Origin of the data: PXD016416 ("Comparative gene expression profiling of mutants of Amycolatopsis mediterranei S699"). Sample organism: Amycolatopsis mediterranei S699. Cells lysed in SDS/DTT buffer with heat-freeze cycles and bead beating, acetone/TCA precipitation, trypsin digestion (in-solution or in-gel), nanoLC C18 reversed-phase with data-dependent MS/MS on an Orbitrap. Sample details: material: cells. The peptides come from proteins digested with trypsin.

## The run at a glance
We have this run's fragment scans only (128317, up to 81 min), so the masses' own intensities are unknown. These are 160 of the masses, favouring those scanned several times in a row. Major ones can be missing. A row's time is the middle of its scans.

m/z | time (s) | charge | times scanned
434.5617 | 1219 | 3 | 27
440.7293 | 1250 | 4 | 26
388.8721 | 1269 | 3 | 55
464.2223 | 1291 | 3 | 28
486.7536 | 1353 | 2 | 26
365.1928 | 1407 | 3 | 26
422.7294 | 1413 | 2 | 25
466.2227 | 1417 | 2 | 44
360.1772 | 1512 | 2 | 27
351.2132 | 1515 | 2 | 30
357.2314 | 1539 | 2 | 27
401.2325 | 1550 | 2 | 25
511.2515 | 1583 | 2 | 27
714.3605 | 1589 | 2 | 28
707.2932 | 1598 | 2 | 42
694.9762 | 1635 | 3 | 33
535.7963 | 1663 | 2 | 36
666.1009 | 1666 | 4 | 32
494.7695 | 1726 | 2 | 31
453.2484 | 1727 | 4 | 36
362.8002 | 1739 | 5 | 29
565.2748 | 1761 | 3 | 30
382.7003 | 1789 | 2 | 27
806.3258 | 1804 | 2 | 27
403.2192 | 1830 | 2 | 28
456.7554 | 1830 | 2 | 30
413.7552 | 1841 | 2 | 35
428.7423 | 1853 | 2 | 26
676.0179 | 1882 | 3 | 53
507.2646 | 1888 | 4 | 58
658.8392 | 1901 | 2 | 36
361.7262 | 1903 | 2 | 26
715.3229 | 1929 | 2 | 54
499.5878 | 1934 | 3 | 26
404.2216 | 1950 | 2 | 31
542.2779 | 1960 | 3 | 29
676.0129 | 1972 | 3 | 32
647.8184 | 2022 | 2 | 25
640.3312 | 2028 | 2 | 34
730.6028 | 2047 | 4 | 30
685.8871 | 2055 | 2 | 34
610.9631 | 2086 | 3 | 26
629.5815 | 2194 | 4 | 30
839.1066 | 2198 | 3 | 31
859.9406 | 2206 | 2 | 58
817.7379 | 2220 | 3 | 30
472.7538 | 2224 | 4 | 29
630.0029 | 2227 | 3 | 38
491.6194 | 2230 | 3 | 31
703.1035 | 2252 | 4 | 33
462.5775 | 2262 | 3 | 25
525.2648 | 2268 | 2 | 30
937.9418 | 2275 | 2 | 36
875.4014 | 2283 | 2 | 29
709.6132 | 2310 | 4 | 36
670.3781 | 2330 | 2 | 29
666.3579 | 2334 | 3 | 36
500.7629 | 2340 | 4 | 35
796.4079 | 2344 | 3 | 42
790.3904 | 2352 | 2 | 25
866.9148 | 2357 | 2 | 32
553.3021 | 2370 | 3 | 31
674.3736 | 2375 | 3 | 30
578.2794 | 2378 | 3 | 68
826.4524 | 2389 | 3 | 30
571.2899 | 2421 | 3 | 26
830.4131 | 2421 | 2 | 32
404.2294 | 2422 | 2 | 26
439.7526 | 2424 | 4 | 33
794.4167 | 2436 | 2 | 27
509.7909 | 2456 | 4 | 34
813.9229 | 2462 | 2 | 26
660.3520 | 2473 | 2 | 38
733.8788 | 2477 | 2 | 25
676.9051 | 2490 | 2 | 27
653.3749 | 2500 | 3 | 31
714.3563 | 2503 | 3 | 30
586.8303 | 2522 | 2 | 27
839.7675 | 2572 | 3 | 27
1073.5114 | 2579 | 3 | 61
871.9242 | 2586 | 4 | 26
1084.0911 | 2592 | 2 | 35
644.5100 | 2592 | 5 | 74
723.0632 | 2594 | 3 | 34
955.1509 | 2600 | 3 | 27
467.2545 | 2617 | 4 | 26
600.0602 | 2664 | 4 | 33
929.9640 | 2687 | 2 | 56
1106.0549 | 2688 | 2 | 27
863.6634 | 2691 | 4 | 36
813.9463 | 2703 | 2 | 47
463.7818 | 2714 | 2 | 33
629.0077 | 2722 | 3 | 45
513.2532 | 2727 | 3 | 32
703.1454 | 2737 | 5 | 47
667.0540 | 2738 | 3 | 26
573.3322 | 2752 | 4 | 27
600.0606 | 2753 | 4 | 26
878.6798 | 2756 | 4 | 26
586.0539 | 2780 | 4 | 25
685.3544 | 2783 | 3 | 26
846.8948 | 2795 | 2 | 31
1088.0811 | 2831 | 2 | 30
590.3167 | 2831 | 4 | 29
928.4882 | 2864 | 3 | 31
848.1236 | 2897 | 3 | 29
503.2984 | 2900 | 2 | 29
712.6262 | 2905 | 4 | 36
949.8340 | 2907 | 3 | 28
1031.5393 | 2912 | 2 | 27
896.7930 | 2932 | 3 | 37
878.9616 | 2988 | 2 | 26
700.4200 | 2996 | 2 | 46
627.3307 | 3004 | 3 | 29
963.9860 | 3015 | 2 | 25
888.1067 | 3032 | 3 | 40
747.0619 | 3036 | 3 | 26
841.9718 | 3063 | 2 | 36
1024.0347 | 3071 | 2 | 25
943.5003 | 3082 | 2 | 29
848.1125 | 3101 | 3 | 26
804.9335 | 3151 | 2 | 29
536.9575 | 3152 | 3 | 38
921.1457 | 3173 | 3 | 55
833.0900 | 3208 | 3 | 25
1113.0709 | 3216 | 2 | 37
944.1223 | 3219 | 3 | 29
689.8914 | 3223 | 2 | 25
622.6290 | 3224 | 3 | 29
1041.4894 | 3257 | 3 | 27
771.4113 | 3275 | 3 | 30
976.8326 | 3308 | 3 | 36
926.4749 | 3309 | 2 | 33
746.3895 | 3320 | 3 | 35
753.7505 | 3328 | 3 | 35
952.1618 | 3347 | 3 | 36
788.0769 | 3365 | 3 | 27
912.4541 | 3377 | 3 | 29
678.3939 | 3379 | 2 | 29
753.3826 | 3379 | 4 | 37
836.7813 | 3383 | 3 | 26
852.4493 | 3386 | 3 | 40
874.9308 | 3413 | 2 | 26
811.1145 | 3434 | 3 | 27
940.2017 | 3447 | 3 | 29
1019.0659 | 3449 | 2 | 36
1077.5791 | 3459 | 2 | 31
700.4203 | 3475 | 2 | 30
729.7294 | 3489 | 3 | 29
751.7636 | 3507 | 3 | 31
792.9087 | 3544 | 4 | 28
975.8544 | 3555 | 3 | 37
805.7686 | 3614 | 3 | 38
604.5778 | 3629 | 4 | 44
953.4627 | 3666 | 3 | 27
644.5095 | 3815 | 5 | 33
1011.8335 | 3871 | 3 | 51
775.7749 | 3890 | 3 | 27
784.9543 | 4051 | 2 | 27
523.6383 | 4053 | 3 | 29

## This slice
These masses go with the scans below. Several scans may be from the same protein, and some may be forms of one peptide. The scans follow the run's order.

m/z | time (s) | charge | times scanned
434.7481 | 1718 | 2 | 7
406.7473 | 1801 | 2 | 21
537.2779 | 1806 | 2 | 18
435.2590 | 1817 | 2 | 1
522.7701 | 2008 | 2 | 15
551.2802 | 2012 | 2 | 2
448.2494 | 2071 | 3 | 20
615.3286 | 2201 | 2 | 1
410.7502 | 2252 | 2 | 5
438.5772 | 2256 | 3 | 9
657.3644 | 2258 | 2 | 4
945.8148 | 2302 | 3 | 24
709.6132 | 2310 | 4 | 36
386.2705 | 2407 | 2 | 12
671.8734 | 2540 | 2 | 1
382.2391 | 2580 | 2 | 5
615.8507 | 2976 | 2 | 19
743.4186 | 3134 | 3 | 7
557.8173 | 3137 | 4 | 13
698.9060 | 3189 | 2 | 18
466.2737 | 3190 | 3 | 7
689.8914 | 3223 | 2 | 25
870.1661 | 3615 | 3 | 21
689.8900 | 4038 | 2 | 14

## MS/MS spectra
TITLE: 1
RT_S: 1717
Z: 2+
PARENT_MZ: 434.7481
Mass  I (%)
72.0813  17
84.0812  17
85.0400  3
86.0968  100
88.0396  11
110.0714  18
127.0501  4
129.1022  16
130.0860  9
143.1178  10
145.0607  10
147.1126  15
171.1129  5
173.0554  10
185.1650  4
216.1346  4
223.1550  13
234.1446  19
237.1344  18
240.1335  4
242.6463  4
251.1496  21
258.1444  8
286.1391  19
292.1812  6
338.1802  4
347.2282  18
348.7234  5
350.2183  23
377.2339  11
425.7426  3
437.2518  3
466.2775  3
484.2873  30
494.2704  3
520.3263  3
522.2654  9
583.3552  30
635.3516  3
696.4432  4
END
Ions assigned:
72.0813	imm V
84.0812	imm K-NH3
86.0968	imm L/I
88.0396	a1
110.0714	imm H
129.1022	y1-H2O
130.0860	y1-NH3
143.1178	internal GL-CO
145.0607	a2
147.1126	y1
171.1129	internal GL
173.0554	b2
216.1346	y2-H2O
223.1550	internal HI-CO
234.1446	y2
237.1344	internal VH
242.6463	y4++
251.1496	internal HI
258.1444	a3
286.1391	b3
292.1812	y5++
338.1802	internal HIS
347.2282	y3
348.7234	y6++
350.2183	internal LVH
377.2339	y7++
425.7426	prec-H2O++
437.2518	internal VHIS
466.2775	y4-H2O
484.2873	y4
494.2704	a5
522.2654	b5
583.3552	y5
635.3516	b6
696.4432	y6
Sequences that fit:
* DGLVHISK (0.99)
From: Polyribonucleotide nucleotidyltransferase (pnp, A0A9R0UBP2)

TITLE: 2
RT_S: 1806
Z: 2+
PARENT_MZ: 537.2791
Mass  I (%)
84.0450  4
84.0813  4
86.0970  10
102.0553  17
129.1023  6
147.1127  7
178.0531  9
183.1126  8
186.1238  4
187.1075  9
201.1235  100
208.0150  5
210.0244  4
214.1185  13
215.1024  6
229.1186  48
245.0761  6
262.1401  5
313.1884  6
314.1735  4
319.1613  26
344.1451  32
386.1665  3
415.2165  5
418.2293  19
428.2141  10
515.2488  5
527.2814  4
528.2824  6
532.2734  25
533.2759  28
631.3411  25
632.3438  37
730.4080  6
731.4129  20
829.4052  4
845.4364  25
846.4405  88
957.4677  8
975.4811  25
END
Ions assigned:
84.0450	imm E-H2O
84.0813	imm K-NH3
102.0553	imm E
129.1023	y1-H2O
147.1127	y1
186.1238	internal VN-CO
187.1075	internal DV-CO
201.1235	a2
214.1185	internal VN
215.1024	internal DV
229.1186	b2
245.0761	internal ED
262.1401	y2
313.1884	internal VVN
314.1735	internal DVV
319.1613	y3
344.1451	b3
386.1665	internal NVGD
418.2293	y4
428.2141	internal DVVN
515.2488	y5-NH3
532.2734	y5
631.3411	y6
730.4080	y7
845.4364	y8
Sequences that fit:
* VEDVVNVGDK (0.99)
From: Polyribonucleotide nucleotidyltransferase (pnp, A0A9R0UBP2)

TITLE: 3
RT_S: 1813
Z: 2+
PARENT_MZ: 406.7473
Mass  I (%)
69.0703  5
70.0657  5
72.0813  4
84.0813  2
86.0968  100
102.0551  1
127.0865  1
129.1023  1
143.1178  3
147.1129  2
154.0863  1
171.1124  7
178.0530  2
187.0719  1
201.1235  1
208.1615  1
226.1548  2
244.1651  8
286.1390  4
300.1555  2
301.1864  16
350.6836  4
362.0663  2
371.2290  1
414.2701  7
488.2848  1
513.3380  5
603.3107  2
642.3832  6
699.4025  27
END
Ions assigned:
70.0657	imm P
72.0813	imm V
84.0813	imm K-NH3
86.0968	imm L/I
102.0551	imm E
129.1023	y1-H2O
143.1178	a2
147.1129	y1
171.1124	b2
187.0719	internal GE
226.1548	y2-H2O
244.1651	y2
286.1390	internal GEV
300.1555	b3
301.1864	y3
414.2701	y4
513.3380	y5
642.3832	y6
699.4025	y7
Sequences that fit:
* IGEVIGPK (0.99)
From: Polyribonucleotide nucleotidyltransferase (pnp, A0A9R0UBP2)

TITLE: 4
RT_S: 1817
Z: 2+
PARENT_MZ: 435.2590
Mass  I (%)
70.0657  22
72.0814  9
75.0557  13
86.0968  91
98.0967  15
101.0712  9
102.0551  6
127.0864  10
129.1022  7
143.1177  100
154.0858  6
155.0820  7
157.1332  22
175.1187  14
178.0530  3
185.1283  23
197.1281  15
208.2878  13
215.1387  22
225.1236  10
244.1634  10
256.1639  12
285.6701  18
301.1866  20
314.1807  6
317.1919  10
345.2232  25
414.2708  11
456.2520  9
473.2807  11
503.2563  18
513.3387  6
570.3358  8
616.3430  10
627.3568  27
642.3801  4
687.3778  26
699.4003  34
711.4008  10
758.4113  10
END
Relative to scan 3, this peptide measures about 57.02 Da heavier. Recurring here: that scan's y2, y3, y4, y5, y6 and y7.
Ions assigned:
70.0657	imm P
72.0814	imm V
86.0968	imm L/I
102.0551	imm E
127.0864	internal GP-CO
129.1022	y1-H2O
143.1177	a1
155.0820	internal GP
244.1634	y2
301.1866	y3
414.2708	y4
513.3387	y5
642.3801	y6
699.4003	y7
Sequences that fit:
* (cam)-IGEVIGPK (0.70)
From: Polyribonucleotide nucleotidyltransferase (pnp, A0A9R0UBP2), if the peptide is right

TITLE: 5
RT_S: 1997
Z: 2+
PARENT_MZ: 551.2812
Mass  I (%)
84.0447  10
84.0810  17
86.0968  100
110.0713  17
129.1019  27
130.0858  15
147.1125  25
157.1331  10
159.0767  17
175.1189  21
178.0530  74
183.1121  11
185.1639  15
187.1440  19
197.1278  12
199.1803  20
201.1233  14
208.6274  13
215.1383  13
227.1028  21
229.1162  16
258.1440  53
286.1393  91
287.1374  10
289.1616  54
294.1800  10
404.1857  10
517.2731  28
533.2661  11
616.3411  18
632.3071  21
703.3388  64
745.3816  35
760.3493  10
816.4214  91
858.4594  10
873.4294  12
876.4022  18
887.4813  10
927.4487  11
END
Ions assigned:
86.0968	imm L/I
175.1189	y1
201.1233	internal DI-CO
229.1162	internal DI
258.1440	a2
286.1393	b2
289.1616	y2
404.1857	y3
517.2731	y4
632.3071	y5
703.3388	y6
816.4214	y7
927.4487	b8
Sequences that fit:
* VE(cam)IADIDNR (0.40)
* (cam)-VEIADIDNR (0.35)
Too few site-determining ions to place the modification firmly.
From: Polyribonucleotide nucleotidyltransferase (pnp, A0A9R0UBP2), if the peptide is right

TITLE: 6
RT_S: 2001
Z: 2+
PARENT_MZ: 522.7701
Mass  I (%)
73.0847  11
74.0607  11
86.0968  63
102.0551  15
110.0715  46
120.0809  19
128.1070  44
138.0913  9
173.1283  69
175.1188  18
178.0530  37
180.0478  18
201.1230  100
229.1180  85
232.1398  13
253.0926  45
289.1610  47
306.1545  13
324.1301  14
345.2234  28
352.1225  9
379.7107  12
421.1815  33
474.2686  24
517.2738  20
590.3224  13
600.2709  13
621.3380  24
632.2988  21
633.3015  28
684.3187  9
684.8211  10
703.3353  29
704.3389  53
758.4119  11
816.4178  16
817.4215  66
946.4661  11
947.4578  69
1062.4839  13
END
Ions assigned:
86.0968	imm L/I
102.0551	imm E
175.1188	y1
201.1230	a2
229.1180	b2
289.1610	y2
517.2738	y4
632.2988	y5
703.3353	y6
816.4178	y7
Sequences that fit:
* VEIADIDNR (0.99)
From: Polyribonucleotide nucleotidyltransferase (pnp, A0A9R0UBP2)

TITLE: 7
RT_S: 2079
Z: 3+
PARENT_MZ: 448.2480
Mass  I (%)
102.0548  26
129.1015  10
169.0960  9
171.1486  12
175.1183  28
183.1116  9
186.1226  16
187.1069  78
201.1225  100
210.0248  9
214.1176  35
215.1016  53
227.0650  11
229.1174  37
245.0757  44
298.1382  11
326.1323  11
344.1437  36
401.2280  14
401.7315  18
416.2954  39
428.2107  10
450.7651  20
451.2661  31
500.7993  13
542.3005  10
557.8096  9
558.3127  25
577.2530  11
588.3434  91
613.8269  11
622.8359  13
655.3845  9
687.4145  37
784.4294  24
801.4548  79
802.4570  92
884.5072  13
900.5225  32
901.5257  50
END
Relative to scan 2, this peptide measures about 269.18 Da heavier. Shared peaks include that scan's b2 and b3. Shifted by that mass: that scan's y1 to 416.2954 (y3 here), y3 to 588.3434 (y5 here), y4 to 687.4145 (y6 here), y5 to 801.4548 (y7 here), y6 to 900.5225 (y8 here).
Ions assigned:
102.0548	imm E
175.1183	y1
186.1226	internal VN-CO
187.1069	internal DV-CO
201.1225	a2
214.1176	internal VN
215.1016	internal DV
227.0650	internal ED-H2O
229.1174	b2
245.0757	internal ED
326.1323	b3-H2O
344.1437	b3
401.2280	y7++
416.2954	y3
428.2107	internal DVVN
450.7651	y8++
557.8096	y10++
588.3434	y5
687.4145	y6
784.4294	y7-NH3
801.4548	y7
900.5225	y8
Sequences that fit:
* VEDVVNVGDKLR (0.99)
From: Polyribonucleotide nucleotidyltransferase (pnp, A0A9R0UBP2)

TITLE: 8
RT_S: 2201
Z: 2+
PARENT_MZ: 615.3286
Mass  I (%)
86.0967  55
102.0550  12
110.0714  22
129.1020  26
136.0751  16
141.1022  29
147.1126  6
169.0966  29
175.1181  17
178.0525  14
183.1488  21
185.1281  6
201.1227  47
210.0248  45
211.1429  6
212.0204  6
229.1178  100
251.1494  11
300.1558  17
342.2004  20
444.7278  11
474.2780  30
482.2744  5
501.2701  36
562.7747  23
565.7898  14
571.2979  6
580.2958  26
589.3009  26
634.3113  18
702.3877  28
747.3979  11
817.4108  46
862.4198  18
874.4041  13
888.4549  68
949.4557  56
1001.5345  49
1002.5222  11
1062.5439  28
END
Relative to scan 6, this peptide measures about 185.12 Da heavier. Shared peaks include that scan's b2. Shifted by that mass: scan 6's y2 to 474.2780 (y4 here), y4 to 702.3877 (y6 here), y5 to 817.4108 (y7 here), y6 to 888.4549 (y8 here), y7 to 1001.5345 (y9 here).
Ions assigned:
86.0967	imm L/I
102.0550	imm E
129.1020	y1-H2O
147.1126	y1
185.1281	internal IA
201.1227	a2
229.1178	b2
300.1558	internal IAD
342.2004	b3
444.7278	y8++
474.2780	y4
501.2701	y9++
565.7898	y10++
571.2979	y5-H2O
589.3009	y5
702.3877	y6
817.4108	y7
888.4549	y8
1001.5345	y9
Sequences that fit:
* VEIADIDNRGK (0.99)
From: Polyribonucleotide nucleotidyltransferase (pnp, A0A9R0UBP2)
Probably mixed in: APLSDITNGNTK, charge 2, m/z 615.82; its peaks: b2 169.0966, y6 634.3113, y7 747.3979, y8 862.4198, y9 949.4557, y10 1062.5439

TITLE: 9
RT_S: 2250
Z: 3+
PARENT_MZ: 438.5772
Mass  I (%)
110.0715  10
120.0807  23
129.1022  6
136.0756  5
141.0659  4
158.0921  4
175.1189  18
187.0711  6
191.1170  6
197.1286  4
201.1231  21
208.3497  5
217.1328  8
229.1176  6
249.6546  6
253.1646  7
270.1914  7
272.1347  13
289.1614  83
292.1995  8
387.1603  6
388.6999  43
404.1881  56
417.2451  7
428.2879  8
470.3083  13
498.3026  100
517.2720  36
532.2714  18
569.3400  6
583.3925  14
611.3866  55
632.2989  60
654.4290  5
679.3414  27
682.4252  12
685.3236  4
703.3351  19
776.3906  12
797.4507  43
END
Relative to scan 6, this peptide measures about 269.18 Da heavier. Shared peaks include that scan's y1, y2, y4, y5 and y6. Shifted by that mass: that scan's b2 to 498.3026 (b4 here).
Ions assigned:
158.0921	y1-NH3
175.1189	y1
187.0711	internal AD
201.1231	internal VE-CO
229.1176	internal VE
249.6546	b4++
253.1646	b2-NH3
270.1914	b2
272.1347	y2-NH3
289.1614	y2
387.1603	y3-NH3
404.1881	y3
470.3083	a4
498.3026	b4
517.2720	y4
583.3925	a5
611.3866	b5
632.2989	y5
654.4290	a6
682.4252	b6
685.3236	y6-H2O
703.3351	y6
797.4507	b7
Sequences that fit:
* LRVEIADIDNR (0.99)
From: Polyribonucleotide nucleotidyltransferase (pnp, A0A9R0UBP2)
Probably mixed in: VPFDLER, charge 2, m/z 438.24; its peaks: b2 197.1286, y3 417.2451, y4 532.2714, y5 679.3414, y6 776.3906

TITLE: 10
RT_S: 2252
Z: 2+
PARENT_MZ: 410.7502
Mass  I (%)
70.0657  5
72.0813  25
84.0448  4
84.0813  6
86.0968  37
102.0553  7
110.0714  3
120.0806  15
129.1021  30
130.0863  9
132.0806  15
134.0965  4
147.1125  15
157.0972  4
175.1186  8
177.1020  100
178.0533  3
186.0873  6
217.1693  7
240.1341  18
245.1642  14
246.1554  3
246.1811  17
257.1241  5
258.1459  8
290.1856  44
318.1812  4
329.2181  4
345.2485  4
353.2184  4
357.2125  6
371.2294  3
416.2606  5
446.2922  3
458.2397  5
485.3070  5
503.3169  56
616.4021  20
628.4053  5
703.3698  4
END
Ions assigned:
72.0813	imm V
84.0813	imm K-NH3
86.0968	imm L/I
120.0806	imm F
129.1021	y1-H2O
130.0863	y1-NH3
147.1125	y1
177.1020	a1
240.1341	internal GTV-H2O
246.1811	y2
258.1459	internal GTV
290.1856	a2
318.1812	b2
345.2485	y3
357.2125	internal GTVV
371.2294	internal LGTV
446.2922	y4
458.2397	b4-H2O
485.3070	y5-H2O
503.3169	y5
616.4021	y6
Sequences that fit:
* (cam)-FLGTVVK (0.85)
From: Polyribonucleotide nucleotidyltransferase (pnp, A0A9R0UBP2)

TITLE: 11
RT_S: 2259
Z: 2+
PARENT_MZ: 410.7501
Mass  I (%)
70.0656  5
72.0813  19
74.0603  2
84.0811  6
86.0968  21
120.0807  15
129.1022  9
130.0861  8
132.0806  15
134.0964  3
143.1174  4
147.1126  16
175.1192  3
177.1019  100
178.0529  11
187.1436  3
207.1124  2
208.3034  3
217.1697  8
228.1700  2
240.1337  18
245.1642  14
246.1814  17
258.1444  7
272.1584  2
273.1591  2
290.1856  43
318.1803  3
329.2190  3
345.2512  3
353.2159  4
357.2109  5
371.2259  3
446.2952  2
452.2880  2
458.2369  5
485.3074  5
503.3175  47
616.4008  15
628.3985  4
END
The same precursor as scan 10 and at about the same time. Shared peaks include that scan's b2, y1, y2, y3, y4, y5 and y6.
Ions assigned:
72.0813	imm V
74.0603	imm T
84.0811	imm K-NH3
86.0968	imm L/I
120.0807	imm F
129.1022	y1-H2O
130.0861	y1-NH3
147.1126	y1
177.1019	a1
228.1700	y2-H2O
240.1337	internal GTV-H2O
246.1814	y2
258.1444	internal GTV
272.1584	internal LGT
290.1856	a2
318.1803	b2
345.2512	y3
357.2109	internal GTVV
371.2259	internal LGTV
446.2952	y4
458.2369	b4-H2O
485.3074	y5-H2O
503.3175	y5
616.4008	y6
Sequences that fit:
* (cam)-FLGTVVK (0.85)
From: Polyribonucleotide nucleotidyltransferase (pnp, A0A9R0UBP2)

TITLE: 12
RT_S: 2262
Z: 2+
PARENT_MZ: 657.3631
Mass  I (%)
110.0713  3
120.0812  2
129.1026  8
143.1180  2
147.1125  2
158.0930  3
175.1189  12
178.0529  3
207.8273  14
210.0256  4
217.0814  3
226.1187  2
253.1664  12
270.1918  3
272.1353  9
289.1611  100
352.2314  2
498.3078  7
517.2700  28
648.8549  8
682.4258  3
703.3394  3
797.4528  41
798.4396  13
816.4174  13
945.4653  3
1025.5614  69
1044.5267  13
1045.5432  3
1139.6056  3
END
The same neutral mass as scan 9, at another charge and at about the same time. Recurring here: that scan's b2, b4, b6, b7, y1, y2, y4 and y6.
Ions assigned:
158.0930	y1-NH3
175.1189	y1
253.1664	b2-NH3
270.1918	b2
272.1353	y2-NH3
289.1611	y2
352.2314	b3-NH3
498.3078	b4
517.2700	y4
648.8549	prec-NH3++
682.4258	b6
703.3394	y6
797.4528	b7
816.4174	y7
945.4653	y8
1025.5614	b9
1044.5267	y9
1139.6056	b10
Sequences that fit:
* LRVEIADIDNR (0.99)
From: Polyribonucleotide nucleotidyltransferase (pnp, A0A9R0UBP2)

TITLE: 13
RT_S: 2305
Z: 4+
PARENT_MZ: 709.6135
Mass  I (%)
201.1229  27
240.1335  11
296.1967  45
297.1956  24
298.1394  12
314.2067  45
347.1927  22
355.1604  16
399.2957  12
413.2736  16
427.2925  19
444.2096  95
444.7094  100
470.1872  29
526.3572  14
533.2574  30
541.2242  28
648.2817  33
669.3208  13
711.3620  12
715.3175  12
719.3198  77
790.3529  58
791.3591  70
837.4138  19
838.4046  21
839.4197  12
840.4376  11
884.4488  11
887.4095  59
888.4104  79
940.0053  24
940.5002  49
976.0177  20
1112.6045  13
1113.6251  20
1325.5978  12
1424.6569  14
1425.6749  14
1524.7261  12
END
Ions assigned:
201.1229	b2
240.1335	internal APA
296.1967	b3-H2O
298.1394	internal EPA
314.2067	b3
347.1927	y3
355.1604	internal PAEG
399.2957	a4
413.2736	internal SLIV
427.2925	b4
444.2096	y9++
444.7094	y9++ iso1
470.1872	internal PAEGD
526.3572	b5
533.2574	y5
541.2242	internal PAEGDA
648.2817	y6
719.3198	y7
790.3529	y8
887.4095	y9
1112.6045	b10
Sequences that fit:
* ISLIVVKDDEPAKPAEGDAPAADADAEK (0.90)
From: Polyribonucleotide nucleotidyltransferase (pnp, A0A9R0UBP2)

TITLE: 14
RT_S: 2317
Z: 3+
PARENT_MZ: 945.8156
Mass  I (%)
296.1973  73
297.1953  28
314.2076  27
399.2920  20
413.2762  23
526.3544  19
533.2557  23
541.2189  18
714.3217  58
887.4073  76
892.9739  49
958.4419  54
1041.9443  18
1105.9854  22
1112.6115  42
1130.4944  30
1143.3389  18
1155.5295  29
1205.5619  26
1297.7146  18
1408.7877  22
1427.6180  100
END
The same neutral mass as scan 13, in a different charge state and at about the same time. Shared peaks include that scan's b3, b5, b10, y5 and y9.
Ions assigned:
296.1973	b3-H2O
314.2076	b3
413.2762	internal SLIV
526.3544	b5
533.2557	y5
541.2189	internal PAEGDA
714.3217	y15++
887.4073	y9
958.4419	y10
1041.9443	y21++
1105.9854	y22++
1112.6115	b10
1130.4944	y12
1155.5295	y23++
1408.7877	b13
1427.6180	y15
Sequences that fit:
* ISLIVVKDDEPAKPAEGDAPAADADAEK (0.90)
From: Polyribonucleotide nucleotidyltransferase (pnp, A0A9R0UBP2)

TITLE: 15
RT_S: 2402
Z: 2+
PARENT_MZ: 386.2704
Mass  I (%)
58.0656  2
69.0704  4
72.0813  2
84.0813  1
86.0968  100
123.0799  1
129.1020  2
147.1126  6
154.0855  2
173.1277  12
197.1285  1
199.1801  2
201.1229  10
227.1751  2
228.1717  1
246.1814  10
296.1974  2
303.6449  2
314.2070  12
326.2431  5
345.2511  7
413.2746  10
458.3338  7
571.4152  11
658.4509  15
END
Ions assigned:
72.0813	imm V
84.0813	imm K-NH3
86.0968	imm L/I
129.1020	y1-H2O
147.1126	y1
173.1277	a2
199.1801	internal LI-CO
201.1229	b2
227.1751	internal LI
228.1717	y2-H2O
246.1814	y2
296.1974	b3-H2O
314.2070	b3
326.2431	internal LIV
345.2511	y3
413.2746	internal SLIV
458.3338	y4
571.4152	y5
658.4509	y6
Sequences that fit:
* ISLIVVK (0.99)
From: Polyribonucleotide nucleotidyltransferase (pnp, A0A9R0UBP2)

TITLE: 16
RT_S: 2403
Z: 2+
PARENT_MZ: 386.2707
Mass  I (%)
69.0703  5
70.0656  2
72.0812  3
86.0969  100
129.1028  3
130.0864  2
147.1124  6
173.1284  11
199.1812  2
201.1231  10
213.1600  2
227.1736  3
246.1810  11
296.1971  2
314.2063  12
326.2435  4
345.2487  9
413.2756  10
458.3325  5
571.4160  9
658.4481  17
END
Same precursor as scan 15 and at about the same time. Shared peaks include that scan's b2, b3, y1, y2, y3, y4, y5 and y6.
Ions assigned:
72.0812	imm V
86.0969	imm L/I
129.1028	y1-H2O
130.0864	y1-NH3
147.1124	y1
173.1284	a2
199.1812	internal LI-CO
201.1231	b2
213.1600	internal IV
227.1736	internal LI
246.1810	y2
296.1971	b3-H2O
314.2063	b3
326.2435	internal LIV
345.2487	y3
413.2756	internal SLIV
458.3325	y4
571.4160	y5
658.4481	y6
Sequences that fit:
* ISLIVVK (0.99)
From: Polyribonucleotide nucleotidyltransferase (pnp, A0A9R0UBP2)

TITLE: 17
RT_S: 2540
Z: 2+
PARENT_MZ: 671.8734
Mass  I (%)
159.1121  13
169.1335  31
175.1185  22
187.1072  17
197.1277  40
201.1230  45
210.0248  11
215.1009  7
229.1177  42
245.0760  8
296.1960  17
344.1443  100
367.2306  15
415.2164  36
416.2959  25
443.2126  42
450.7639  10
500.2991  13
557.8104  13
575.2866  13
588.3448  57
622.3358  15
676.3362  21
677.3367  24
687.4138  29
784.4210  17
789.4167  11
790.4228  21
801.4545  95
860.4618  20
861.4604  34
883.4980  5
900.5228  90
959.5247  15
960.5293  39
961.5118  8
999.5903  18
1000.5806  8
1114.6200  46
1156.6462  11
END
The same neutral mass as scan 7, in a different charge state, but 8 min later. Shared peaks include scan 7's y1, y3, y5, y6, y7, y8, y8++ and y10++.
Ions assigned:
175.1185	y1
187.1072	internal DV-CO
201.1230	a2
215.1009	internal DV
229.1177	b2
245.0760	internal ED
344.1443	b3
415.2164	a4
416.2959	y3
443.2126	b4
450.7639	y8++
500.2991	y9++
557.8104	y10++
588.3448	y5
622.3358	y11++
687.4138	y6
801.4545	y7
883.4980	y8-NH3
900.5228	y8
999.5903	y9
1114.6200	y10
Sequences that fit:
* VEDVVNVGDKLR (0.99)
From: Polyribonucleotide nucleotidyltransferase (pnp, A0A9R0UBP2)

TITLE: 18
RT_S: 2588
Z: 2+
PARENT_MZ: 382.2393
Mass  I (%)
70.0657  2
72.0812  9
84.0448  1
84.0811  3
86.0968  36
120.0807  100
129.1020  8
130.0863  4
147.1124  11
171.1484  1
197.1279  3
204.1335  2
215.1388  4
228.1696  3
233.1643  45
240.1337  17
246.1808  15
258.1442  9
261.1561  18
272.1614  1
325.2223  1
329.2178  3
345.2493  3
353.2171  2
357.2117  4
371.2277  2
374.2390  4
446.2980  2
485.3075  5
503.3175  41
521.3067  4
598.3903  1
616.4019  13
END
Against scan 11, the neutral mass is about 57.02 Da lighter. The peaks in common include scan 11's y1, y2, y3, y4, y5 and y6. Moved by the same mass: scan 11's b2 to 261.1561.
Ions assigned:
72.0812	imm V
84.0811	imm K-NH3
86.0968	imm L/I
120.0807	imm F
129.1020	y1-H2O
130.0863	y1-NH3
147.1124	y1
215.1388	y4-NH3++
228.1696	y2-H2O
233.1643	a2
240.1337	internal GTV-H2O
246.1808	y2
258.1442	internal GTV
261.1561	b2
272.1614	internal LGT
345.2493	y3
357.2117	internal GTVV
371.2277	internal LGTV
446.2980	y4
485.3075	y5-H2O
503.3175	y5
598.3903	y6-H2O
616.4019	y6
Sequences that fit:
* FLGTVVK (0.99)
From: Polyribonucleotide nucleotidyltransferase (pnp, A0A9R0UBP2)

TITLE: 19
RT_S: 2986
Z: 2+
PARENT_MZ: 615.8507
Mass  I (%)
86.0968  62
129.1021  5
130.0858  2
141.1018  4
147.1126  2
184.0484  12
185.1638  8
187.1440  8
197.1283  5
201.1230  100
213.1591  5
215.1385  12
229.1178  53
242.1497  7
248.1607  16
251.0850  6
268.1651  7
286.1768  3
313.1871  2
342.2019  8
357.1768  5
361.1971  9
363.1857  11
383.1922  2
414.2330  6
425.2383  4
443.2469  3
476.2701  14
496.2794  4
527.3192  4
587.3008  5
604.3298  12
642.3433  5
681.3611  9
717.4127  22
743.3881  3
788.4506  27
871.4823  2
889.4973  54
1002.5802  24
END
Ions assigned:
86.0968	imm L/I
129.1021	y1-H2O
130.0858	y1-NH3
147.1126	y1
187.1440	internal IT-CO
197.1283	internal IT-H2O
201.1230	a2
215.1385	internal IT
229.1178	b2
242.1497	internal LQ
248.1607	y2
268.1651	internal ITA-H2O
286.1768	internal ITA
313.1871	internal ALQ
342.2019	b3
357.1768	internal QLD
363.1857	y3
414.2330	internal TALQ
425.2383	b4-H2O
443.2469	b4
476.2701	y4
496.2794	b5-H2O
587.3008	y5-NH3
604.3298	y5
717.4127	y6
788.4506	y7
871.4823	y8-H2O
889.4973	y8
1002.5802	y9
Sequences that fit:
* DIITALQLDTK (0.99)
From: Polyribonucleotide nucleotidyltransferase (pnp, A0A9R0UBP2)

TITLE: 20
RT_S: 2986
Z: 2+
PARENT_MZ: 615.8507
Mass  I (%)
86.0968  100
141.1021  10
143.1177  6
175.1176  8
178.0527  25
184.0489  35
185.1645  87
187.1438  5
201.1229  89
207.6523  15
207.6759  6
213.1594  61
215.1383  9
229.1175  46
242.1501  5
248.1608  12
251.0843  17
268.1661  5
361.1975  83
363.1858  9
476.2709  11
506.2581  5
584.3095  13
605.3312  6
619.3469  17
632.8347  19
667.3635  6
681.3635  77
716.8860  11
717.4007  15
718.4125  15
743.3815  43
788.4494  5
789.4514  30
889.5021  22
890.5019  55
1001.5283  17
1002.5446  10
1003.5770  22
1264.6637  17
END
The same precursor as scan 19 and at about the same time. Shared peaks include that scan's b2, y2, y3, y4, y7 and y8.
Ions assigned:
86.0968	imm L/I
201.1229	a2
229.1175	b2
248.1608	y2
363.1858	y3
476.2709	y4
788.4494	y7
889.5021	y8
Sequences that fit:
* DIITALQLDTK (0.99)
From: Polyribonucleotide nucleotidyltransferase (pnp, A0A9R0UBP2)

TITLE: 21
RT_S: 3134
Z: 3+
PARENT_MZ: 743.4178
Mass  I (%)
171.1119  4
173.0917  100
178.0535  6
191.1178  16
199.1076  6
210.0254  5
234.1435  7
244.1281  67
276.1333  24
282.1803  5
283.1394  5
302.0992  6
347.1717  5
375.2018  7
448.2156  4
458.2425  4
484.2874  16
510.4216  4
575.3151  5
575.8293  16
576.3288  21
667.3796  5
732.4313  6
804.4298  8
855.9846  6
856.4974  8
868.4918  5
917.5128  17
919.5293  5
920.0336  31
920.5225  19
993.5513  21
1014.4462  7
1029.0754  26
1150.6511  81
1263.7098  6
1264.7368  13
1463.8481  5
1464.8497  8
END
Ions assigned:
171.1119	internal GL
173.0917	b2
234.1435	y2
244.1281	b3
276.1333	internal AFG
347.1717	internal AAFG
375.2018	internal GAFV
448.2156	b5
484.2874	y4
575.8293	y11++
576.3288	y11++ iso1
732.4313	y14++
868.4918	y8
919.5293	y18++
1150.6511	y11
1463.8481	y14
1464.8497	y14 iso1
Sequences that fit:
* TAAFGAFVSLLPGKDGLVHISK (0.90)
From: Polyribonucleotide nucleotidyltransferase (pnp, A0A9R0UBP2)

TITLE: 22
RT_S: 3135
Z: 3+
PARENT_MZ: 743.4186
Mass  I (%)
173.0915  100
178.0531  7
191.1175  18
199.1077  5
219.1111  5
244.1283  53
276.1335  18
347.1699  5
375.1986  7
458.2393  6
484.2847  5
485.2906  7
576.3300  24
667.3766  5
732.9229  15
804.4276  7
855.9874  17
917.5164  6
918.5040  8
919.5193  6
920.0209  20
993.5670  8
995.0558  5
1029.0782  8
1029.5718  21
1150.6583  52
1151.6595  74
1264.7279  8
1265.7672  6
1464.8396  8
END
Same precursor as scan 21 and at about the same time. Shared peaks include that scan's b2, b3, y4, y11 and y18++.
Ions assigned:
173.0915	b2
191.1175	internal AF-CO
219.1111	internal AF
244.1283	b3
276.1335	internal AFG
347.1699	internal AAFG
375.1986	internal GAFV
484.2847	y4
919.5193	y18++
1150.6583	y11
1151.6595	y11 iso1
Sequences that fit:
* TAAFGAFVSLLPGKDGLVHISK (0.60)
From: Polyribonucleotide nucleotidyltransferase (pnp, A0A9R0UBP2), if the peptide is right

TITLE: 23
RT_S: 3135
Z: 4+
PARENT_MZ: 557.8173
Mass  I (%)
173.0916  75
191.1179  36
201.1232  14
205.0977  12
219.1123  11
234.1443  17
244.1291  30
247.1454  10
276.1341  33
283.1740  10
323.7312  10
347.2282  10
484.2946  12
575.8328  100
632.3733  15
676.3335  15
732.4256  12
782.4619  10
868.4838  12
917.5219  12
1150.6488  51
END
The same neutral mass as scan 21, in a different charge state and at about the same time. Shared peaks include scan 21's b2, b3, y2, y4, y8, y11, y11++ and y14++.
Ions assigned:
173.0916	b2
191.1179	internal AF-CO
201.1232	internal SL
205.0977	internal FG
219.1123	internal AF
234.1443	y2
244.1291	b3
247.1454	internal FV
276.1341	internal AFG
283.1740	y5-H2O++
347.2282	y3
484.2946	y4
575.8328	y11++
632.3733	y12++
732.4256	y14++
868.4838	y8
1150.6488	y11
Sequences that fit:
* TAAFGAFVSLLPGKDGLVHISK (0.90)
From: Polyribonucleotide nucleotidyltransferase (pnp, A0A9R0UBP2)

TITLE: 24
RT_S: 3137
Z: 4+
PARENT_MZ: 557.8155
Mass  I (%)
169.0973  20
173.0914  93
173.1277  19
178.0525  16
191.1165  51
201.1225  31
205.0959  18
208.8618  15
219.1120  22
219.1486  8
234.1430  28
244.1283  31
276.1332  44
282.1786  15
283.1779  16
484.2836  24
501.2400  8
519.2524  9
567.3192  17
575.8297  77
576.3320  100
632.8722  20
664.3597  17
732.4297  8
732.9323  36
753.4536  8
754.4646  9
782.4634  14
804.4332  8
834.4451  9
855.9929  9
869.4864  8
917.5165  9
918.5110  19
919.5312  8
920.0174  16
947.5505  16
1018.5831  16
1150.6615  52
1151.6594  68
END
Same neutral mass as scan 21, at another charge and at about the same time. The peaks in common include that scan's b2, b3, y2, y4, y11, y11++, y14++ and y18++.
Ions assigned:
173.0914	b2
234.1430	y2
244.1283	b3
276.1332	internal AFG
283.1779	y5-H2O++
484.2836	y4
501.2400	b6-H2O
519.2524	b6
567.3192	y11-NH3++
575.8297	y11++
576.3320	y11++ iso1
732.4297	y14++
753.4536	y7
919.5312	y18++
1150.6615	y11
1151.6594	y11 iso1
Sequences that fit:
* TAAFGAFVSLLPGKDGLVHISK (0.90)
From: Polyribonucleotide nucleotidyltransferase (pnp, A0A9R0UBP2)

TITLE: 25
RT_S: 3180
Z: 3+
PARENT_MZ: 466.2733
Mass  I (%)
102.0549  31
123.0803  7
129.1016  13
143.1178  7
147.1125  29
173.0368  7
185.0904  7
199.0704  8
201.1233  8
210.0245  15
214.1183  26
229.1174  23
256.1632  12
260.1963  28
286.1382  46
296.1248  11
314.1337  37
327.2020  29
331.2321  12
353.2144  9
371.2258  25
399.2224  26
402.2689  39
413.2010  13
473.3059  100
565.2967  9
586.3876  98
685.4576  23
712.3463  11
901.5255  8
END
Ions assigned:
102.0549	imm E
129.1016	y1-H2O
147.1125	y1
185.0904	internal PS
201.1233	a2
214.1183	internal AAA
229.1174	b2
256.1632	internal LAA
260.1963	y2
286.1382	b3
296.1248	internal PSE-H2O
314.1337	internal PSE
327.2020	internal LAAA
331.2321	y3
371.2258	a4
399.2224	b4
402.2689	y4
413.2010	internal PSEV
473.3059	y5
565.2967	b6-H2O
586.3876	y6
685.4576	y7
712.3463	b7
901.5255	y9
Sequences that fit:
* LDGIPSEVLAAALK (0.99)
From: Polyribonucleotide nucleotidyltransferase (pnp, A0A9R0UBP2)

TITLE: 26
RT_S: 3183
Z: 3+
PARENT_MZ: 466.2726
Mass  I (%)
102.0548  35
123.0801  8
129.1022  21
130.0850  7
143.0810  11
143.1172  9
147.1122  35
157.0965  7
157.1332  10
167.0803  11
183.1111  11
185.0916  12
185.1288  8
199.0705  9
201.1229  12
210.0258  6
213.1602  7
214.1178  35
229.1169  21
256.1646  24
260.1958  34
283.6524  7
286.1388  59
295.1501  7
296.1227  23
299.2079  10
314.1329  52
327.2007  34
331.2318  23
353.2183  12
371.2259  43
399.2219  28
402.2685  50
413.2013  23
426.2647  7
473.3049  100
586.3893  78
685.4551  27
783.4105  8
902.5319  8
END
The same precursor as scan 25 and at about the same time. Shared peaks include that scan's b4, y1, y2, y3, y4, y5, y6 and y7.
Ions assigned:
102.0548	imm E
129.1022	y1-H2O
130.0850	y1-NH3
143.0810	internal AA
147.1122	y1
157.0965	internal PS-CO
157.1332	internal LA-CO
167.0803	internal PS-H2O
185.0916	internal PS
185.1288	internal LA
201.1229	a2
213.1602	internal VL
214.1178	internal AAA
229.1169	b2
256.1646	internal LAA
260.1958	y2
286.1388	b3
296.1227	internal PSE-H2O
314.1329	internal PSE
327.2007	internal LAAA
331.2318	y3
371.2259	a4
399.2219	b4
402.2685	y4
413.2013	internal PSEV
473.3049	y5
586.3893	y6
685.4551	y7
Sequences that fit:
* LDGIPSEVLAAALK (0.99)
From: Polyribonucleotide nucleotidyltransferase (pnp, A0A9R0UBP2)

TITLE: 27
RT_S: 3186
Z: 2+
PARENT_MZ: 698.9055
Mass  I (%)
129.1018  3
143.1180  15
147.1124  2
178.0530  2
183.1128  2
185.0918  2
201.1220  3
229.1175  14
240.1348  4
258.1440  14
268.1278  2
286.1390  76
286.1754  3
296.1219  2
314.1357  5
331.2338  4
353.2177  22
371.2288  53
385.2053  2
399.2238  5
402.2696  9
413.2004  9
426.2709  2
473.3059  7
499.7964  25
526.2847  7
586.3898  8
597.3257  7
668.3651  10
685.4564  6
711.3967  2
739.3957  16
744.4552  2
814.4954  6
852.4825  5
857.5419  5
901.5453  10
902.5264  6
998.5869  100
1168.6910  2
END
Same neutral mass as scan 26, in a different charge state and at about the same time. The peaks in common include that scan's b3, b4, y1, y3, y4, y5, y6 and y7.
Ions assigned:
129.1018	y1-H2O
147.1124	y1
185.0918	internal PS
201.1220	a2
229.1175	b2
258.1440	a3
268.1278	b3-H2O
286.1390	b3
296.1219	internal PSE-H2O
314.1357	internal PSE
331.2338	y3
371.2288	a4
399.2238	b4
402.2696	y4
413.2004	internal PSEV
473.3059	y5
499.7964	y10++
526.2847	internal PSEVL
586.3898	y6
597.3257	internal PSEVLA
685.4564	y7
814.4954	y8
998.5869	y10
1168.6910	y12
Sequences that fit:
* LDGIPSEVLAAALK (0.99)
From: Polyribonucleotide nucleotidyltransferase (pnp, A0A9R0UBP2)

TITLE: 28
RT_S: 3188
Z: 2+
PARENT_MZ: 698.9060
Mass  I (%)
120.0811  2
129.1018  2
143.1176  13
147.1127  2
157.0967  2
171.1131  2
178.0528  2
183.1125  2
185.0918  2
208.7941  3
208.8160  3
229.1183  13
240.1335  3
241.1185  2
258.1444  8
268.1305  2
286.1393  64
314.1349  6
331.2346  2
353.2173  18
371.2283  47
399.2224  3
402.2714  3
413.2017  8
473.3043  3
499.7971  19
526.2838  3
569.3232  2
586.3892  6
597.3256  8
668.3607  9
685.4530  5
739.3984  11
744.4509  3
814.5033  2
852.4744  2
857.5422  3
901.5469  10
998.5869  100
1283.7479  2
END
The same neutral mass as scan 25, in a different charge state and at about the same time. Recurring here: scan 25's b3, b4, y1, y3, y4, y5, y6 and y7.
Ions assigned:
129.1018	y1-H2O
143.1176	internal GI-CO
147.1127	y1
157.0967	internal PS-CO
171.1131	internal GI
185.0918	internal PS
229.1183	b2
258.1444	a3
268.1305	b3-H2O
286.1393	b3
314.1349	internal PSE
331.2346	y3
371.2283	a4
399.2224	b4
402.2714	y4
413.2017	internal PSEV
473.3043	y5
499.7971	y10++
526.2838	internal PSEVL
586.3892	y6
597.3256	internal PSEVLA
685.4530	y7
814.5033	y8
998.5869	y10
Sequences that fit:
* LDGIPSEVLAAALK (0.99)
From: Polyribonucleotide nucleotidyltransferase (pnp, A0A9R0UBP2)

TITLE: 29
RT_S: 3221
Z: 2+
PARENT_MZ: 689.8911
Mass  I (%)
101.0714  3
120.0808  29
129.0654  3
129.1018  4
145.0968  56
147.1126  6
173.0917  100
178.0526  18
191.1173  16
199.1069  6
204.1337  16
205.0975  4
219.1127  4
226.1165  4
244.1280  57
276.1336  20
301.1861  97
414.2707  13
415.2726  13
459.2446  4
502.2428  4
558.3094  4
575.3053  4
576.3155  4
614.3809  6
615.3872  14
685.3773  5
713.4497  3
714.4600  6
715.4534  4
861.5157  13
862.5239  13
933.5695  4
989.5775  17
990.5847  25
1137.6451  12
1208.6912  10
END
Relative to scan 21, the neutral mass is about 849.46 Da lighter. Shared peaks include scan 21's b2 and b3. Moved by the same mass: that scan's y11 to 301.1861 (y3 here), y14 to 614.3809 (y6 here).
Ions assigned:
101.0714	internal GA-CO
120.0808	imm F
129.0654	internal GA
129.1018	y1-H2O
145.0968	a2
147.1126	y1
173.0917	b2
191.1173	internal AF-CO
204.1337	y2
205.0975	internal FG
219.1127	internal AF
226.1165	b3-H2O
244.1280	b3
276.1336	internal AFG
301.1861	y3
414.2707	y4
614.3809	y6
713.4497	y7
Sequences that fit:
* TAAFGAFVSLLPGK (0.99)
From: Polyribonucleotide nucleotidyltransferase (pnp, A0A9R0UBP2)

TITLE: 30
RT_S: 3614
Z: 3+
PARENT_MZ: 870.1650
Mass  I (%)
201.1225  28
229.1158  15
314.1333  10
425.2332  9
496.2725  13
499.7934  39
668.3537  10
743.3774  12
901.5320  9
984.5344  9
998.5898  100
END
Ions assigned:
201.1225	a2
229.1158	b2
314.1333	internal PSE
425.2332	b4-H2O
496.2725	b5-H2O
499.7934	y10++
901.5320	y9
998.5898	y10
Sequences that fit:
* DIITALQLDTKLDGIPSEVLAAALK (0.60)
From: Polyribonucleotide nucleotidyltransferase (pnp, A0A9R0UBP2), if the peptide is right

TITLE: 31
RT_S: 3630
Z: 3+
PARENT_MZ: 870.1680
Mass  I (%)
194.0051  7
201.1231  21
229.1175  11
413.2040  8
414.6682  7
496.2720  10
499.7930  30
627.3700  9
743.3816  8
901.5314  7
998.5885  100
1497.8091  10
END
Compared with scan 28, the neutral mass is about 1211.68 Da heavier. Shared peaks include scan 28's y10 and y10++. Moved by the same mass: that scan's b3 to 1497.8091 (b14 here).
Ions assigned:
201.1231	a2
229.1175	b2
413.2040	internal PSEV
496.2720	b5-H2O
499.7930	y10++
627.3700	b6
901.5314	y9
998.5885	y10
1497.8091	b14
Sequences that fit:
* DIITALQLDTKLDGIPSEVLAAALK (0.60)
From: Polyribonucleotide nucleotidyltransferase (pnp, A0A9R0UBP2), if the peptide is right

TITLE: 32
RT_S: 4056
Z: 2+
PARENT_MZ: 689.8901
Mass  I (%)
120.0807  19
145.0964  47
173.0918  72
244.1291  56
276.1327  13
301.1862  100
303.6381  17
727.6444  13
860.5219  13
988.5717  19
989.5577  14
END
The same precursor as scan 29, but 14 min later. The peaks in common include scan 29's b2, b3 and y3.
Ions assigned:
120.0807	imm F
145.0964	a2
173.0918	b2
244.1291	b3
276.1327	internal AFG
301.1862	y3
860.5219	y8
988.5717	y10
Sequences that fit:
* TAAFGAFVSLLPGK (0.90)
From: Polyribonucleotide nucleotidyltransferase (pnp, A0A9R0UBP2)

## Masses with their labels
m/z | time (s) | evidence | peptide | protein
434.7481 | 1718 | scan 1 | DGLVHISK | pnp
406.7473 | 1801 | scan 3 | IGEVIGPK | pnp
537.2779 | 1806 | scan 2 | VEDVVNVGDK | pnp
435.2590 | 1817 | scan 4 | (cam)-IGEVIGPK (uncertain) | pnp, if the peptide is right
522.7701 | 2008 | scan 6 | VEIADIDNR | pnp
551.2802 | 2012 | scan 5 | VE(cam)IADIDNR (only a guess) | pnp, if the peptide is right
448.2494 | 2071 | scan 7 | VEDVVNVGDKLR | pnp
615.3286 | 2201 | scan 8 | VEIADIDNRGK | pnp
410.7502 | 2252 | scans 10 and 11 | (cam)-FLGTVVK | pnp
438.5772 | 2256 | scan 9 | LRVEIADIDNR | pnp
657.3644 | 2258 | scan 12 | LRVEIADIDNR | pnp
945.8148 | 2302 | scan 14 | ISLIVVKDDEPAKPAEGDAPAADADAEK | pnp
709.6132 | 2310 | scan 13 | ISLIVVKDDEPAKPAEGDAPAADADAEK | pnp
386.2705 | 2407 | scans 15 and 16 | ISLIVVK | pnp
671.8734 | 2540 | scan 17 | VEDVVNVGDKLR | pnp
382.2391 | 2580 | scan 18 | FLGTVVK | pnp
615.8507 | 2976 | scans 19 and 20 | DIITALQLDTK | pnp
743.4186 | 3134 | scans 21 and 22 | TAAFGAFVSLLPGKDGLVHISK | pnp
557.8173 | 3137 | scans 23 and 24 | TAAFGAFVSLLPGKDGLVHISK | pnp
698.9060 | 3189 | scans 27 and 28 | LDGIPSEVLAAALK | pnp
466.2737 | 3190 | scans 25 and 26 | LDGIPSEVLAAALK | pnp
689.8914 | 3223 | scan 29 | TAAFGAFVSLLPGK | pnp
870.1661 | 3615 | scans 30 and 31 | DIITALQLDTKLDGIPSEVLAAALK (uncertain) | pnp, if the peptide is right
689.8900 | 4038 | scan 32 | TAAFGAFVSLLPGK | pnp

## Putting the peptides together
- Scans 1, 2, 3, 6, 7, 8, 9, 10, 11, 12, 13, 14, 15, 16, 17, 18, 19, 20, 21, 23, 24, 25, 26, 27, 28, 29 and 32: 14 peptides of Polyribonucleotide nucleotidyltransferase (pnp, A0A9R0UBP2). These scans cover residues 535-559, 599-606, 661-689 and 699-749 of its 753 residues. Scans 4, 5, 22, 30 and 31 may belong here too.